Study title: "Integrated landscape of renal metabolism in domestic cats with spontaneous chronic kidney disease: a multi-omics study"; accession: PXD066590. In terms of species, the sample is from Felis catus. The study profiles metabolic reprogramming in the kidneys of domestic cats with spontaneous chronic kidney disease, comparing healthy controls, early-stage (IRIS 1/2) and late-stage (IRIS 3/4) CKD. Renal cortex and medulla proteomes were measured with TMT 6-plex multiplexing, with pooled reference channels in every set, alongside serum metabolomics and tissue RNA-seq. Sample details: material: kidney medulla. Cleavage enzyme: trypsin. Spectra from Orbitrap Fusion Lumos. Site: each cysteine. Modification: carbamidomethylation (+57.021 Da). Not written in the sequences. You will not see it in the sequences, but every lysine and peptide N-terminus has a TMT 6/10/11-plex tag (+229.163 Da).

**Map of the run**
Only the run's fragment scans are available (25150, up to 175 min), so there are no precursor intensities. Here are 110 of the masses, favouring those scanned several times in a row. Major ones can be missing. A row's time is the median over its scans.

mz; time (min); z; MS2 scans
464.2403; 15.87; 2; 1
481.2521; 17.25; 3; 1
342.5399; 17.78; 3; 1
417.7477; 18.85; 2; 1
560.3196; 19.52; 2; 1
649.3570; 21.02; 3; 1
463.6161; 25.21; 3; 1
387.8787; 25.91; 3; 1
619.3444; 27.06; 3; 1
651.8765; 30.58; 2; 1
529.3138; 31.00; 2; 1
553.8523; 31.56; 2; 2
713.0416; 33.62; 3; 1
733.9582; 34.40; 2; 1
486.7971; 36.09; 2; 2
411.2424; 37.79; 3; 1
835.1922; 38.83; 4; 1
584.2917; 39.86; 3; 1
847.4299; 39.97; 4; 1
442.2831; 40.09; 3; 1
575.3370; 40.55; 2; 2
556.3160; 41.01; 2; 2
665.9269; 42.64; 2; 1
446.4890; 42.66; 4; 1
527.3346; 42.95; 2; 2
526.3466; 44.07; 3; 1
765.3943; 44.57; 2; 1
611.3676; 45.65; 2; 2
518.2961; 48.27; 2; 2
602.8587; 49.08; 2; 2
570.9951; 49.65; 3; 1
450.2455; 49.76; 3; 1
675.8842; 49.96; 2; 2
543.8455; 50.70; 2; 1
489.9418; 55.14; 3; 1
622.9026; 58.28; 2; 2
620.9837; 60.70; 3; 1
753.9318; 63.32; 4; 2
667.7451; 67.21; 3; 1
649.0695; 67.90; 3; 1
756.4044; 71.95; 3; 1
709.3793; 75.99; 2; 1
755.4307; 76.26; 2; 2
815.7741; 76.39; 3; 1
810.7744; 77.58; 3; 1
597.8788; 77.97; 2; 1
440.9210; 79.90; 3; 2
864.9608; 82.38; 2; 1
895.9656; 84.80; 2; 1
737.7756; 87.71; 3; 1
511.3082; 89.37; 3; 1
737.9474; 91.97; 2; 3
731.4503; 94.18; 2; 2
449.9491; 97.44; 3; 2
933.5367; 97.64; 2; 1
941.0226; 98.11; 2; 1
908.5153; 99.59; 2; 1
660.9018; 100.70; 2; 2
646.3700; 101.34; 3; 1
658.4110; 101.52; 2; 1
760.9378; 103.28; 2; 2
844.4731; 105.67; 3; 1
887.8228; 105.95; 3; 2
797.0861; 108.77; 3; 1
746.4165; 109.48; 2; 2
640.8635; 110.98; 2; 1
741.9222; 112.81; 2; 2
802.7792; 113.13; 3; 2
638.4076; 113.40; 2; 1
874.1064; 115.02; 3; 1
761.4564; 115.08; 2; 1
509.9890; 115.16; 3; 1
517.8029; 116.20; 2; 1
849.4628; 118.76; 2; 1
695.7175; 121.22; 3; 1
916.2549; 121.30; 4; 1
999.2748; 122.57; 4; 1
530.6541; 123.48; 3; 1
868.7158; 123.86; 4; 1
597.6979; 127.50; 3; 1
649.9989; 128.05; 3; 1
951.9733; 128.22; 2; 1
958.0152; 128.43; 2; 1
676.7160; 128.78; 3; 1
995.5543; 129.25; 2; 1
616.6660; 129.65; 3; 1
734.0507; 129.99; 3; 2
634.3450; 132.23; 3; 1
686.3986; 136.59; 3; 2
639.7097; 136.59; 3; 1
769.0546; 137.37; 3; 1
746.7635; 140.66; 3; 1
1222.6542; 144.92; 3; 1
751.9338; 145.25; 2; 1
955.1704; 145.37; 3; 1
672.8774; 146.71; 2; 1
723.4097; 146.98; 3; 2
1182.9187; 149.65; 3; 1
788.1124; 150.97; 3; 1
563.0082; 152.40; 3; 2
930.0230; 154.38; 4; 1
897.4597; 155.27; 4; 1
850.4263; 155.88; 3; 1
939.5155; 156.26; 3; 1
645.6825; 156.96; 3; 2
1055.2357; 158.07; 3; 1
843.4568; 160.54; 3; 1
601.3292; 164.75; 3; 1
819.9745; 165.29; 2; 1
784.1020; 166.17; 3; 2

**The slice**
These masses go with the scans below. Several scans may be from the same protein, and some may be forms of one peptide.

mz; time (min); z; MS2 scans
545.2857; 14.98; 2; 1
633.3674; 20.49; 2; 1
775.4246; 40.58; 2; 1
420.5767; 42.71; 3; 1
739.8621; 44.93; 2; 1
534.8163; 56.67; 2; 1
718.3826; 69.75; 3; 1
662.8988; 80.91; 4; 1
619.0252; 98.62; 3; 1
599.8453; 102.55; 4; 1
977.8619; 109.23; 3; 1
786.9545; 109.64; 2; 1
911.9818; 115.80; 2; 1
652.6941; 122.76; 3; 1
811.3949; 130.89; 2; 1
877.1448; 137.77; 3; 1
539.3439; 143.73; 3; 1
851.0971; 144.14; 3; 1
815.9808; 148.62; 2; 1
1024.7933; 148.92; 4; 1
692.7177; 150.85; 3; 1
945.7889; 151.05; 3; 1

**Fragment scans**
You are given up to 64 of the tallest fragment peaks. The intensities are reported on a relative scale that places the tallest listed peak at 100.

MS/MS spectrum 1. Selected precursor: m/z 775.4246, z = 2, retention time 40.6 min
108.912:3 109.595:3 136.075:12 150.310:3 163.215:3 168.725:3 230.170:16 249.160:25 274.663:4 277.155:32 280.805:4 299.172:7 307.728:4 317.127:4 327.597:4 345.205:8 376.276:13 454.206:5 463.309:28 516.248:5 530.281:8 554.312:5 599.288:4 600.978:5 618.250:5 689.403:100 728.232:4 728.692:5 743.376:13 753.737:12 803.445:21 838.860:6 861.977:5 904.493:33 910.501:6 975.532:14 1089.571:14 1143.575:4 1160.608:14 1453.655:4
Leading candidate: unknown

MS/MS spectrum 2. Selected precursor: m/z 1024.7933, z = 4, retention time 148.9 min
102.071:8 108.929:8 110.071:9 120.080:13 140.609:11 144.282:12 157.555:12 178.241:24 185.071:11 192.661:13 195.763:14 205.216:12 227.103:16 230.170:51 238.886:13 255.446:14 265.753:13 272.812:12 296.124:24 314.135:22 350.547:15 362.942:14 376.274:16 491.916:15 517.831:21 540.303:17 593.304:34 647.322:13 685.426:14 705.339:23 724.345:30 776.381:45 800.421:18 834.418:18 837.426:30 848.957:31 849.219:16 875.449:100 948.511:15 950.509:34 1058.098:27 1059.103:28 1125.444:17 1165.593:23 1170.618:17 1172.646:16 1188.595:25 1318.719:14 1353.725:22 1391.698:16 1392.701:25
Leading candidate: EMQSAVPSEPVLFLKPSTAYAPEGSAILMPAYSR (probable, 90%)
Ions assigned:
y(5) 593.304
y(6) 724.345
y(7) 837.426
y(8) 950.509
y(11) 1165.593
y(13) 1391.698
b(4) 705.339
b(5) 776.381
b(6) 875.449
b(15) 2+ 1058.098
PSE-H2O internal 296.124
PSE internal 314.135
immonium F 120.080
tag ion 230.170
y(13) isotope 1392.701

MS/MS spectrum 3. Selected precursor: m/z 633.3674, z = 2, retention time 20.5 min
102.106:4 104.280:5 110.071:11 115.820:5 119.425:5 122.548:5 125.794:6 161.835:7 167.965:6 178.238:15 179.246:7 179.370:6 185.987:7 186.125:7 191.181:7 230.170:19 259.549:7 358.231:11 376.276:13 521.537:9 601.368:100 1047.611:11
Leading candidate: not identified

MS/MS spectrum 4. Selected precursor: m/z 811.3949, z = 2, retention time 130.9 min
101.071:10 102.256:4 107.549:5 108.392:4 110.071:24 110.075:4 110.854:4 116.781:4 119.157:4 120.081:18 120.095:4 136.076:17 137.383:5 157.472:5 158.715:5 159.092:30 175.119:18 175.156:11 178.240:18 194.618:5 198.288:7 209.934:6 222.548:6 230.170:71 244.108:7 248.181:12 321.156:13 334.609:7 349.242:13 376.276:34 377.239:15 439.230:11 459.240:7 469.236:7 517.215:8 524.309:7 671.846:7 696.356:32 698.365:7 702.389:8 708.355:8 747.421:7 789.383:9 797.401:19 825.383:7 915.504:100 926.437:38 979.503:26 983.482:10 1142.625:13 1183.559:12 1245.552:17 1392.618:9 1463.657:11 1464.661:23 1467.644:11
Leading candidate: FFGN[Deamidated]TWAETYR (confident, 99%)
Ions assigned:
y(1) 175.119
y(3) 439.230
y(6) 825.383
y(7) 926.437
y(10) 1245.552
b(1) 377.239
b(2) 524.309
b(4) 696.356
b(5) 797.401
b(6) 983.482
b(8) 1183.559
y(2)-NH3 321.156
a(1) 349.242
immonium F 120.081
immonium Y 136.076
immonium W 159.092
tag ion 230.170

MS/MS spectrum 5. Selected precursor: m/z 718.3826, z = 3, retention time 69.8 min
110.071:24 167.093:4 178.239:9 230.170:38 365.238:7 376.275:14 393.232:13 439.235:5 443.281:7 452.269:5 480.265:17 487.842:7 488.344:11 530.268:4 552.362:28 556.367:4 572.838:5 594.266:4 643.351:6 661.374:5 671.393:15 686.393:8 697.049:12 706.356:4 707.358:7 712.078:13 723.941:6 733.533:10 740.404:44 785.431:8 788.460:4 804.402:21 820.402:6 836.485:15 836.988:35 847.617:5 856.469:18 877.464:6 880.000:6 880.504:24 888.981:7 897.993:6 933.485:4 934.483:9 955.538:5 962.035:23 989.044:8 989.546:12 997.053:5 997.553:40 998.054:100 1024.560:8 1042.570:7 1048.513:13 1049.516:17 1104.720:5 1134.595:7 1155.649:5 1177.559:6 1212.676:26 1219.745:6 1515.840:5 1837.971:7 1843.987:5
Leading candidate: VNIN[Deamidated]GGAVSLGHPIGM[Oxidation]SGAR (confident, 98%)
Ions assigned:
y(6) 594.266
y(8) 804.402
b(2) 443.281
b(3) 556.367
b(4) 671.393
b(6) 785.431
b(7) 856.469
b(8) 955.538
b(9) 1042.570
b(10) 1155.649
b(11) 1212.676
y(6)-CH4SO 530.268
y(7)-CH4SO 643.351
y(8)-CH4SO 740.404
y(9)-CH4SO 877.464
y(10)-CH4SO 934.483
y(12)-CH4SO 1134.595
b(9)-H2O 1024.560
b(18)-CH4SO 1843.987
precursor-CH4SO 3+ 697.049
immonium H 110.071
tag ion 230.170

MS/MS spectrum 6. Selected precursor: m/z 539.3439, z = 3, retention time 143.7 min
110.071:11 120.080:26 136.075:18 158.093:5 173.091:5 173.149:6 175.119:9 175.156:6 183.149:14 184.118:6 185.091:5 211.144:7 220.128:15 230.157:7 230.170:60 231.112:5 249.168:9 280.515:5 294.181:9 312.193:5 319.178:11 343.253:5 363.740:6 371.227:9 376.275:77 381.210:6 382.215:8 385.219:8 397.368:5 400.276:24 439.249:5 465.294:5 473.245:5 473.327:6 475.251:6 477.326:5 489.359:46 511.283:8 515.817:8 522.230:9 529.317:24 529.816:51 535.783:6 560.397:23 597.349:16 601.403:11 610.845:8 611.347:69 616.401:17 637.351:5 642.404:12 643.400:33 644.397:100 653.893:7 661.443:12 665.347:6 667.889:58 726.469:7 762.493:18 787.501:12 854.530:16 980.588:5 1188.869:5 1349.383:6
Leading candidate: GLPFPLTTAIK (confident, 99%)
Ions assigned:
y(1) 376.275
y(2) 489.359
y(3) 560.397
y(4) 661.443
y(5) 762.493
b(2) 400.276
b(4) 644.397
b(6) 854.530
a(4) 616.401
PLT-H2O internal 294.181
PLT internal 312.193
immonium F 120.080
tag ion 230.170

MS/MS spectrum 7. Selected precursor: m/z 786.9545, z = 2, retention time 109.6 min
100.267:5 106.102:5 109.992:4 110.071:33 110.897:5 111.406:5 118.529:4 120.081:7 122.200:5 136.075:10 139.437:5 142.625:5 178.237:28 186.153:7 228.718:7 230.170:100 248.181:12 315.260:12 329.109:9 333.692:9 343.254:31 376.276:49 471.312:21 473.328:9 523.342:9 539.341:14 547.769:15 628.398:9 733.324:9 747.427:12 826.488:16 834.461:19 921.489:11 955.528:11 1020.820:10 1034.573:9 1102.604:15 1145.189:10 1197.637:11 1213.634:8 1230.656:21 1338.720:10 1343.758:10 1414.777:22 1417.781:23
Leading candidate: IQFESSLYK (confident, 99%)
Ions assigned:
y(1) 376.276
y(2) 539.341
y(5) 826.488
y(6) 955.528
y(7) 1102.604
y(8) 1230.656
b(1) 343.254
b(2) 471.312
b(4) 747.427
b(5) 834.461
b(6) 921.489
b(7) 1034.573
b(8) 1197.637
y(8)-NH3 1213.634
a(1) 315.260
immonium F 120.081
immonium Y 136.075
tag ion 230.170

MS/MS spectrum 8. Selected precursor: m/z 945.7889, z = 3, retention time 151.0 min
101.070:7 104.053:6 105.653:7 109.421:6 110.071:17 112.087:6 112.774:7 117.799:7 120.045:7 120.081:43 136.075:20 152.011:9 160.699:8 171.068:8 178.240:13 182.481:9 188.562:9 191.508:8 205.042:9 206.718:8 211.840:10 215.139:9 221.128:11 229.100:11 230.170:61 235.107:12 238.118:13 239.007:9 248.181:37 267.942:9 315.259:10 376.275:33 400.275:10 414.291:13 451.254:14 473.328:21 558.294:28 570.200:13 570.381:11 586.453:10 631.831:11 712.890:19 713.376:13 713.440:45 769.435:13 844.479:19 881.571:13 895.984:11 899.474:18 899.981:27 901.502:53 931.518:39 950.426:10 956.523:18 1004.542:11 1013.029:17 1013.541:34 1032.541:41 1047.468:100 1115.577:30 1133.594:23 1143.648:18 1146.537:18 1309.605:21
Leading candidate: ALIGEMGMTFSSAYVPSALCCPSR isolated at M+1 (probable, 90%)
Ions assigned:
y(8) 950.426
y(9) 1047.468
y(10) 1146.537
y(11) 1309.605
b(2) 414.291
b(5) 713.440
b(6) 844.479
b(7) 901.502
b(8) 1032.541
b(9) 1133.594
b(9)-H2O 1115.577
a(8) 1004.542
immonium M 104.053
immonium R-NH3 112.087
immonium F 120.081
immonium Y 136.075
tag ion 230.170

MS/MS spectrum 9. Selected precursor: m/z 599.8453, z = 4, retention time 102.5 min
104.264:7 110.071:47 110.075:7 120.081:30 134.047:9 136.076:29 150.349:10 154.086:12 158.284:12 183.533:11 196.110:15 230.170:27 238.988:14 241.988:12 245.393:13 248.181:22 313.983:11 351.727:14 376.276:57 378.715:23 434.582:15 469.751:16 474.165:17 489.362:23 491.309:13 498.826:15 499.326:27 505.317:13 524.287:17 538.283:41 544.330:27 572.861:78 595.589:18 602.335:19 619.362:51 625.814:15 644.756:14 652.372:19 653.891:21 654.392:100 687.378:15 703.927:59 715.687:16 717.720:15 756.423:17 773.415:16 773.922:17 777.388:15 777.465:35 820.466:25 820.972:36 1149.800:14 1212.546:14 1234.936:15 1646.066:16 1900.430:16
Leading candidate: EKPLAFYVFSHNEK (confident, 99%)
Ions assigned:
y(1) 376.276
y(2) 505.317
y(3) 619.362
y(4) 756.423
y(4) 2+ 378.715
b(5) 2+ 499.326
b(6) 2+ 572.861
b(7) 2+ 654.392
b(8) 2+ 703.927
b(9) 2+ 777.465
b(10) 2+ 820.972
y(3)-NH3 602.335
precursor-NH3 4+ 595.589
immonium H 110.071
immonium F 120.081
immonium Y 136.076
tag ion 230.170

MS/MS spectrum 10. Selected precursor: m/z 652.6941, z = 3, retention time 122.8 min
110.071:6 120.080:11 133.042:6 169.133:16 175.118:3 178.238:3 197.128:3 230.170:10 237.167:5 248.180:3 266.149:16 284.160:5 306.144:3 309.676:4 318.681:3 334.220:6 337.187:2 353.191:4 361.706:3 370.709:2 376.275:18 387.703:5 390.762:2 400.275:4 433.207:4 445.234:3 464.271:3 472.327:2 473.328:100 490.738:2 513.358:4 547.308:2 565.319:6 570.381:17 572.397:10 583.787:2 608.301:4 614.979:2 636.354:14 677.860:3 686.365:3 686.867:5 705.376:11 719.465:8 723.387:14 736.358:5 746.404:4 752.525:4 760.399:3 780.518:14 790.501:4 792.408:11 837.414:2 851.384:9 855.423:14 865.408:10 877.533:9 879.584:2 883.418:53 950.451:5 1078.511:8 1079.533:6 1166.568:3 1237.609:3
Leading candidate: SFTASCPVSAFVPK (confident, 99%)
Ions assigned:
y(1) 376.275
y(2) 473.328
y(2) 2+ 237.167
y(3) 572.397
y(4) 719.465
y(5) 790.501
y(6) 877.533
b(2) 464.271
b(3) 565.319
b(4) 636.354
b(5) 723.387
b(6) 883.418
b(8) 1079.533
b(9) 1166.568
b(10) 1237.609
b(3)-H2O 547.308
b(5)-H2O 705.376
b(6)-H2O 865.408
a(6) 855.423
PV-CO internal 169.133
PV internal 197.128
PVS-H2O internal 266.149
PVS internal 284.160
SAF internal 306.144
immonium F 120.080
immonium C(cam) 133.042
tag ion 230.170

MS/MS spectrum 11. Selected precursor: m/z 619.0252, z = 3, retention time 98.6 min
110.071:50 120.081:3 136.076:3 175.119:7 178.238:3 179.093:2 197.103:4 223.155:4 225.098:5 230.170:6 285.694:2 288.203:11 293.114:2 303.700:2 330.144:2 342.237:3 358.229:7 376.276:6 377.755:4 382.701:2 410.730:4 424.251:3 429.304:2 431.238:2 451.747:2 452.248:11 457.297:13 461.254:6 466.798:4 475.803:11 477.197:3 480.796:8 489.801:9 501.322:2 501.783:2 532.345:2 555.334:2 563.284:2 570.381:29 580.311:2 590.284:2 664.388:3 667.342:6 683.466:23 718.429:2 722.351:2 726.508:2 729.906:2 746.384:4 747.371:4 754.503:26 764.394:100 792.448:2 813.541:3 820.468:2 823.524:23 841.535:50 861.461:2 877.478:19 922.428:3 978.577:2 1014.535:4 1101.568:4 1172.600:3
Leading candidate: QVLIASHLPSYELR (confident, 99%)
Ions assigned:
y(1) 175.119
y(2) 288.203
y(4) 580.311
y(5) 667.342
y(6) 764.394
y(6) 2+ 382.701
y(7) 877.478
y(8) 1014.535
y(9) 1101.568
y(10) 1172.600
b(1) 358.229
b(2) 457.297
b(3) 570.381
b(4) 683.466
b(5) 754.503
b(6) 841.535
b(7) 2+ 489.801
y(4)-NH3 563.284
y(6)-H2O 746.384
y(6)-NH3 747.371
b(6)-H2O 823.524
b(7)-H2O 2+ 480.796
a(2) 429.304
a(5) 726.508
a(6) 813.541
SH-CO internal 197.103
SH internal 225.098
YE internal 293.114
PSYE internal 477.197
PSYEL internal 590.284
immonium H 110.071
immonium Y 136.076
tag ion 230.170

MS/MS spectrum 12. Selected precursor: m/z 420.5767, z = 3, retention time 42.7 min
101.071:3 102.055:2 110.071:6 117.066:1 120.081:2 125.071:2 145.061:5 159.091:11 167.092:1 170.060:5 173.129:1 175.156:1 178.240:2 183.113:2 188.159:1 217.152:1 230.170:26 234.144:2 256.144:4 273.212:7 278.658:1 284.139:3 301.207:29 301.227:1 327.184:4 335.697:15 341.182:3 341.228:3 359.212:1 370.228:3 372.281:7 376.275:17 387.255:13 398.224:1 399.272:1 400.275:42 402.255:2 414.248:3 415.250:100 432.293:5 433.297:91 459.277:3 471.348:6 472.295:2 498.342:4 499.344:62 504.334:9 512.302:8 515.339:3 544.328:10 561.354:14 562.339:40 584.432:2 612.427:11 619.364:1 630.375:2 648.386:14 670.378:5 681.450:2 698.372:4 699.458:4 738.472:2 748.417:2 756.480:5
Leading candidate: ANPWEGK (confident, 99%)
Ions assigned:
y(1) 376.275
y(2) 433.297
y(2) 2+ 217.152
y(3) 562.339
y(4) 748.417
b(1) 301.207
b(2) 415.250
b(3) 512.302
y(3)-H2O 544.328
b(2)-NH3 398.224
a(1) 273.212
a(2) 387.255
PW-CO internal 256.144
PW internal 284.139
immonium E 102.055
immonium W 159.091
tag ion 230.170

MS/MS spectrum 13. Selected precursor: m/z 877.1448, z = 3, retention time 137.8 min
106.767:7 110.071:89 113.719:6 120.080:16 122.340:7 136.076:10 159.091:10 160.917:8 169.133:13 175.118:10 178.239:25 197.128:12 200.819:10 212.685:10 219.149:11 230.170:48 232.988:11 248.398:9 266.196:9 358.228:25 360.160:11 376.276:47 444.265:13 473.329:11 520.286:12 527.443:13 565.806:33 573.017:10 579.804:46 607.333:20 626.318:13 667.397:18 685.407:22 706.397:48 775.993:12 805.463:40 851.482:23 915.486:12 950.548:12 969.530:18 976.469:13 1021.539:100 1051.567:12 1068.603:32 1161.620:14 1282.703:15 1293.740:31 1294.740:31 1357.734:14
Leading candidate: DVYVVTDHIPVFVTM[Oxidation]YQK isolated at M+1 (confident, 99%)
Ions assigned:
y(1) 376.276
y(3) 667.397
y(5) 915.486
y(7) 1161.620
y(9) 1357.734
b(2) 444.265
b(3) 607.333
b(4) 706.397
b(5) 805.463
b(7) 1021.539
b(8) 2+ 579.804
y(5)-CH4SO 851.482
y(6)-CH4SO 950.548
y(9)-CH4SO 1293.740
PV-CO internal 169.133
PV internal 197.128
immonium H 110.071
immonium F 120.080
immonium Y 136.076
tag ion 230.170
y(9)-CH4SO isotope 1294.740

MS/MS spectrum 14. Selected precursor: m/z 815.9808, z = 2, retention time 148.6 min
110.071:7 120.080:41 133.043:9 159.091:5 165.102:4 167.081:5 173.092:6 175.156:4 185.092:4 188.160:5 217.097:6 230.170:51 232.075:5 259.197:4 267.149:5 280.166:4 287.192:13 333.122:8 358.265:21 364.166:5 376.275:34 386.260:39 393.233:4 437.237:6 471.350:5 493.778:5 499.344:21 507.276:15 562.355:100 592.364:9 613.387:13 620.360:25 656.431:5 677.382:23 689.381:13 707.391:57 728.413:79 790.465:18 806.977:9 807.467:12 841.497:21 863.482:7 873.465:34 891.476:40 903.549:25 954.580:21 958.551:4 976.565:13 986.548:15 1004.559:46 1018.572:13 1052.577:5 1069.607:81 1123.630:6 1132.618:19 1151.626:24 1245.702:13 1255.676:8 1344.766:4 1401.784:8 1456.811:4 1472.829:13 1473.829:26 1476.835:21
Leading candidate: GVINDILDWK (confident, 99%)
Ions assigned:
y(1) 376.275
y(2) 562.355
y(3) 677.382
y(4) 790.465
y(5) 903.549
y(6) 1018.572
y(7) 1132.618
y(8) 1245.702
y(9) 1344.766
b(1) 287.192
b(2) 386.260
b(3) 499.344
b(4) 613.387
b(5) 728.413
b(6) 841.497
b(7) 954.580
b(8) 1069.607
b(9) 1255.676
b(8)-NH3 1052.577
a(1) 259.197
a(2) 358.265
a(3) 471.350
precursor-H2O 2+ 806.977
precursor-NH3 2+ 807.467
immonium W 159.091
tag ion 230.170

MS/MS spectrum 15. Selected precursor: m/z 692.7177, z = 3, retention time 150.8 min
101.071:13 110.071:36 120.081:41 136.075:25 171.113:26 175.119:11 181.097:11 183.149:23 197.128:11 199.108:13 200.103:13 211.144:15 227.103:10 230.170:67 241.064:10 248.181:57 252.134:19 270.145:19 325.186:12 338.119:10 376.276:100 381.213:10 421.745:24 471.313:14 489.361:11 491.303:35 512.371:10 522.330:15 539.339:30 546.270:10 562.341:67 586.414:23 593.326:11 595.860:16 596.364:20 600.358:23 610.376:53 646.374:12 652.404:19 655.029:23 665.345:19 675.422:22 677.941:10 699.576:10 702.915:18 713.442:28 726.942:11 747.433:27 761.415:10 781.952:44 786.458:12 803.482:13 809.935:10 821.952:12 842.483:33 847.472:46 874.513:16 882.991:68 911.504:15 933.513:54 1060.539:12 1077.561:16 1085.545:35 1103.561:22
Leading candidate: IQELECTVAQLADK (confident, 99%)
Ions assigned:
y(1) 376.276
y(2) 491.303
y(3) 562.341
y(4) 675.422
y(5) 803.482
y(6) 874.513
b(2) 471.313
b(3) 600.358
b(4) 713.442
b(5) 842.483
b(7) 1103.561
y(5)-NH3 786.458
b(7)-H2O 1085.545
immonium Q 101.071
tag ion 230.170

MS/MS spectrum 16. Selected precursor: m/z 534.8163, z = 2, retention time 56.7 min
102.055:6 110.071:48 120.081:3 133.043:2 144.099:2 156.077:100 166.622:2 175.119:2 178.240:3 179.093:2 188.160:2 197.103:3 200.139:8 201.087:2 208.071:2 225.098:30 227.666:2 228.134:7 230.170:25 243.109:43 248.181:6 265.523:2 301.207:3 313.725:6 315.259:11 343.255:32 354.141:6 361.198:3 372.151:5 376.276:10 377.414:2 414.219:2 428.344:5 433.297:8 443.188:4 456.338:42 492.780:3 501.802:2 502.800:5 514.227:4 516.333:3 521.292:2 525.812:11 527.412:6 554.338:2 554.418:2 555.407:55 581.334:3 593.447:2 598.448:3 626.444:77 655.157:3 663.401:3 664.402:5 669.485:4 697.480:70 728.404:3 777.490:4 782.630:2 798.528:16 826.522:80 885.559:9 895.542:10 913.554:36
Leading candidate: LLVAAESH (confident, 99%)
Ions assigned:
y(1) 156.077
y(2) 243.109
y(3) 372.151
y(4) 443.188
y(5) 514.227
b(1) 343.255
b(2) 456.338
b(3) 555.407
b(4) 626.444
b(5) 697.480
b(6) 826.522
b(7) 913.554
y(2)-H2O 225.098
y(3)-H2O 354.141
b(7)-H2O 895.542
a(1) 315.259
a(2) 428.344
a(3) 527.412
a(4) 598.448
a(5) 669.485
a(6) 798.528
a(7) 885.559
precursor-H2O 2+ 525.812
AE internal 201.087
immonium E 102.055
immonium H 110.071
tag ion 230.170

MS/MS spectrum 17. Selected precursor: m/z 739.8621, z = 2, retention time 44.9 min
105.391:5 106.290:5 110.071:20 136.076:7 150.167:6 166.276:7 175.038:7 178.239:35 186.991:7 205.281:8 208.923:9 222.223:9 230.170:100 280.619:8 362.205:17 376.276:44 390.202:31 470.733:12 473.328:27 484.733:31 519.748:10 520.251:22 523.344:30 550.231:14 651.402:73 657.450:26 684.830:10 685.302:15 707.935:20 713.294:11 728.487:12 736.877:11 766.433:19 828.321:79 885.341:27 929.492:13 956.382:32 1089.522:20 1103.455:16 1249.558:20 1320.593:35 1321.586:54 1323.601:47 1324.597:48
Leading candidate: CCYDGAFK (confident, 99%)
Ions assigned:
y(1) 376.276
y(2) 523.344
y(4) 651.402
y(5) 766.433
y(6) 929.492
y(7) 1089.522
b(1) 390.202
b(2) 550.231
b(3) 713.294
b(4) 828.321
b(5) 885.341
b(6) 956.382
b(7) 1103.455
a(1) 362.205
a(3) 685.302
immonium Y 136.076
tag ion 230.170

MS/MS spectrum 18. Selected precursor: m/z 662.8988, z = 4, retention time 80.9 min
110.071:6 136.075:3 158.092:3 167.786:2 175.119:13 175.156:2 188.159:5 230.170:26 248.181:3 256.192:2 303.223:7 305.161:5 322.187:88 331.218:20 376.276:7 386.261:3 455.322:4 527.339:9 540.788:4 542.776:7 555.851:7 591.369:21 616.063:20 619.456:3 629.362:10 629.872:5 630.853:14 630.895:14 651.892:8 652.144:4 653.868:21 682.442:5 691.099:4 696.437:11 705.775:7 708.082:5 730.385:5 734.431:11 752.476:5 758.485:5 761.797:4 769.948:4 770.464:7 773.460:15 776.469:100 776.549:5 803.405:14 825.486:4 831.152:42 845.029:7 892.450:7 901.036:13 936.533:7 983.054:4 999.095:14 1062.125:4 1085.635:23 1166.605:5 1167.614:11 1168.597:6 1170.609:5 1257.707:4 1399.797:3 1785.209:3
Leading candidate: TPVPEKAPLPKPATPDFR (confident, 99%)
Ions assigned:
y(1) 175.119
y(2) 322.187
y(7) 803.405
y(9) 1257.707
y(9) 2+ 629.362
y(11) 2+ 734.431
y(12) 2+ 769.948
y(15) 3+ 708.082
y(17) 3+ 773.460
b(1) 331.218
b(3) 527.339
b(6) 2+ 555.851
b(7) 2+ 591.369
b(9) 2+ 696.437
b(11) 3+ 616.063
b(14) 3+ 705.775
b(16) 3+ 776.469
b(17) 3+ 825.486
y(1)-NH3 158.092
y(2)-NH3 305.161
b(8)-H2O 2+ 630.895
a(1) 303.223
tag ion 230.170

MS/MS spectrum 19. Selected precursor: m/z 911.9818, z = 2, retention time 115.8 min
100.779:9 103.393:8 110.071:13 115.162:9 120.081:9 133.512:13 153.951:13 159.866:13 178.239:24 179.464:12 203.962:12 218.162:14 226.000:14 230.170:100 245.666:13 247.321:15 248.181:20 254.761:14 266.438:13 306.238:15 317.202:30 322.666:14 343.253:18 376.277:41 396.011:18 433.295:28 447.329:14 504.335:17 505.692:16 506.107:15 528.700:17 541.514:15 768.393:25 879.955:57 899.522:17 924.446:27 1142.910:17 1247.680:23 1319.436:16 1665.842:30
Leading candidate: SVCGYQTFFAGK (confident, 99%)
Ions assigned:
y(1) 376.277
y(2) 433.295
y(3) 504.335
y(6) 899.522
b(1) 317.202
b(6) 924.446
immonium F 120.081
tag ion 230.170

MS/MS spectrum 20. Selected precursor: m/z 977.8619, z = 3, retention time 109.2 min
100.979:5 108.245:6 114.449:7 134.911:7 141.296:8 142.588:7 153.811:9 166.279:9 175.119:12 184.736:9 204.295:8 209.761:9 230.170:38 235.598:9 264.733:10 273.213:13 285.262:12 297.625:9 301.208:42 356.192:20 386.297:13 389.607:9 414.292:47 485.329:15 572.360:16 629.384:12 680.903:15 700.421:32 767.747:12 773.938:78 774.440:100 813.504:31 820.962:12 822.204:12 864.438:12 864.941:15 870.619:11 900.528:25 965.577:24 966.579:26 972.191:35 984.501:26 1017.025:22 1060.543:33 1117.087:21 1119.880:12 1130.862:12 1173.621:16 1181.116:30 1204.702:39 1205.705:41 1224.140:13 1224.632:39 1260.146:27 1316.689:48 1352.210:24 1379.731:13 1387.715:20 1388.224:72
Leading candidate: ALASGALSPSGEDGERPAAPPLATLPTR (probable, 90%)
Ions assigned:
y(1) 175.119
y(9) 965.577
y(12) 1204.702
y(13) 2+ 680.903
y(15) 2+ 773.938
y(25) 2+ 1224.140
b(1) 301.208
b(2) 414.292
b(3) 485.329
b(4) 572.360
b(5) 629.384
b(6) 700.421
b(7) 813.504
b(8) 900.528
b(16) 2+ 864.438
y(3)-NH3 356.192
a(1) 273.213
a(2) 386.297
precursor-NH3 3+ 972.191
tag ion 230.170
y(15) 2+ isotope 774.440
b(16) 2+ isotope 864.941
y(9) isotope 966.579
y(12) isotope 1205.705

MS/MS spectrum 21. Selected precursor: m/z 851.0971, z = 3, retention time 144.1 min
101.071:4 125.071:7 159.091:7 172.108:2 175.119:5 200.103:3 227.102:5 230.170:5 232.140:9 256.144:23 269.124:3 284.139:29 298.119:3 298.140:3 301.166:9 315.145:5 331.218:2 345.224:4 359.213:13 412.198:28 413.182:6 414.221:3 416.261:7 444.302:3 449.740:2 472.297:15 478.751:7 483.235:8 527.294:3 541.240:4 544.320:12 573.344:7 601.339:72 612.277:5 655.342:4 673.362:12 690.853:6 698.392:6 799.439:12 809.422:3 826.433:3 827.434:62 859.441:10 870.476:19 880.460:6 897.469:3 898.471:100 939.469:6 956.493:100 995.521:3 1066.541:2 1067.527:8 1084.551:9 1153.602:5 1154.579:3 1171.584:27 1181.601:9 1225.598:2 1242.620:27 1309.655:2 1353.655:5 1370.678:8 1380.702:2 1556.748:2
Leading candidate: ELEPEAPWQASQPWEQALGR (confident, 99%)
Ions assigned:
y(1) 175.119
y(2) 232.140
y(3) 345.224
y(4) 416.261
y(5) 544.320
y(6) 673.362
y(7) 859.441
y(8) 956.493
y(8) 2+ 478.751
y(9) 1084.551
y(10) 1171.584
y(11) 1242.620
y(12) 1370.678
y(13) 1556.748
b(1) 359.213
b(2) 472.297
b(3) 601.339
b(4) 698.392
b(5) 827.434
b(6) 898.471
b(7) 995.521
b(8) 1181.601
b(9) 1309.655
b(10) 1380.702
y(5)-NH3 527.294
y(8)-NH3 939.469
y(9)-H2O 1066.541
y(9)-NH3 1067.527
y(11)-NH3 1225.598
y(12)-NH3 1353.655
b(5)-H2O 809.422
b(6)-H2O 880.460
a(1) 331.218
a(2) 444.302
a(3) 573.344
a(5) 799.439
a(6) 870.476
a(8) 1153.602
QA-CO internal 172.108
QA internal 200.103
EP internal 227.102
PW-CO internal 256.144
PW internal 284.139
PEA internal 298.140
WQ internal 315.145
PWQ internal 412.198
PWE internal 413.182
APWQ internal 483.235
QPWE internal 541.240
PWEQA internal 612.277
immonium Q 101.071
immonium W 159.091
tag ion 230.170

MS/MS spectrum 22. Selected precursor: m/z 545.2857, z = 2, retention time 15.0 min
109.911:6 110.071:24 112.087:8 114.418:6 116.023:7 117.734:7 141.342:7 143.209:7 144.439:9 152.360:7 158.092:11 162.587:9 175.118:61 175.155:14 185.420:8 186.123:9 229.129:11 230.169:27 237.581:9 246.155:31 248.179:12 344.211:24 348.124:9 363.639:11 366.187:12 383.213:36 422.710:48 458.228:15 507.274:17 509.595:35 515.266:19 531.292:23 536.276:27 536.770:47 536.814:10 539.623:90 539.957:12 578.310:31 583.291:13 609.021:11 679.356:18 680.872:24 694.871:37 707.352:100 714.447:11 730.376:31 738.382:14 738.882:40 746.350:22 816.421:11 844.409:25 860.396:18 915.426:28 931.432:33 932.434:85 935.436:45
Leading candidate: NYAEHAR (confident, 99%)
Ions assigned:
y(1) 175.118
y(2) 246.155
y(3) 383.213
y(5) 583.291
y(6) 746.350
b(1) 344.211
b(2) 507.274
b(3) 578.310
b(4) 707.352
b(5) 844.409
b(5) 2+ 422.710
b(6) 2+ 458.228
y(1)-NH3 158.092
y(2)-NH3 229.129
y(3)-NH3 366.187
a(4) 679.356
precursor-H2O 2+ 536.276
precursor-NH3 2+ 536.770
immonium H 110.071
immonium R-NH3 112.087
tag ion 230.169

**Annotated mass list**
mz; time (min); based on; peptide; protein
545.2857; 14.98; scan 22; NYAEHAR; FAHD1
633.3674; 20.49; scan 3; unassigned; -
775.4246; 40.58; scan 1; unassigned; -
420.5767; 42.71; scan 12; ANPWEGK; NADP-dependent oxidoreductase domain-containing protein (A0ABI7ZPU9)
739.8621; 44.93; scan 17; CCYDGAFK; Anaphylatoxin-like domain-containing protein (A0ABI7X0R5)
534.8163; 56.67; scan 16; LLVAAESH; LRG1
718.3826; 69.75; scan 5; VNIN[Deamidated]GGAVSLGHPIGM[Oxidation]SGAR; ACAT1
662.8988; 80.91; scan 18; TPVPEKAPLPKPATPDFR; MYLK
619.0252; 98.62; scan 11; QVLIASHLPSYELR; ACACA
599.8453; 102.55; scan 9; EKPLAFYVFSHNEK; ALDH3A2
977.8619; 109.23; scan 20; ALASGALSPSGEDGERPAAPPLATLPTR; MYLK
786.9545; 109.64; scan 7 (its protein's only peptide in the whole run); IQFESSLYK; IL18 (rests on one peptide)
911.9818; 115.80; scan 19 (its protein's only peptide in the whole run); SVCGYQTFFAGK; GNS (rests on one peptide)
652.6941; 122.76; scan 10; SFTASCPVSAFVPK; FAHD1
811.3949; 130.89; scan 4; FFGN[Deamidated]TWAETYR; NADP-dependent oxidoreductase domain-containing protein (A0ABI7ZPU9)
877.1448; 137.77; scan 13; DVYVVTDHIPVFVTM[Oxidation]YQK isolated at M+1; GPNMB
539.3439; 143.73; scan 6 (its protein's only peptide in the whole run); GLPFPLTTAIK; CHI3L1 (rests on one peptide)
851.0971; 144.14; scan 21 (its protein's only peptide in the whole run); ELEPEAPWQASQPWEQALGR; NOP53 (rests on one peptide)
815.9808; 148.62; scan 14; GVINDILDWK; ACACA
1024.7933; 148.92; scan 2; EMQSAVPSEPVLFLKPSTAYAPEGSAILMPAYSR; FAHD1
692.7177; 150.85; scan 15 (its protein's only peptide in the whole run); IQELECTVAQLADK; KANK4 (rests on one peptide)
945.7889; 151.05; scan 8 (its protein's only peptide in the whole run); ALIGEMGMTFSSAYVPSALCCPSR isolated at M+1; GNS (rests on one peptide)

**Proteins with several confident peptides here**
- Scans 2, 10 and 22: 3 peptides of Oxaloacetate tautomerase FAHD1, mitochondrial (FAHD1, A0ABI7WB50). These scans cover residues 23-63 and 121-134 of its 221 residues.
- Scans 4 and 12: 2 peptides of NADP-dependent oxidoreductase domain-containing protein (A0ABI7ZPU9). These scans cover residues 80-86 and 225-235 of its 333 residues.
- Scans 8 and 19: 2 peptides of N-acetylglucosamine-6-sulfatase (GNS, A0ABI7XYQ8). These scans cover residues 73-96 and 139-150 of its 553 residues.
- Scans 11 and 14: 2 peptides of Acetyl-CoA carboxylase 1 (ACACA, A0ABI8ACI9). These scans cover residues 1122-1135 and 2239-2248 of its 2385 residues.
- Scans 18 and 20: 2 peptides of Myosin light chain kinase, smooth muscle (MYLK, A0ABI7XTJ0). These scans cover residues 369-396 and 976-993 of its 2047 residues.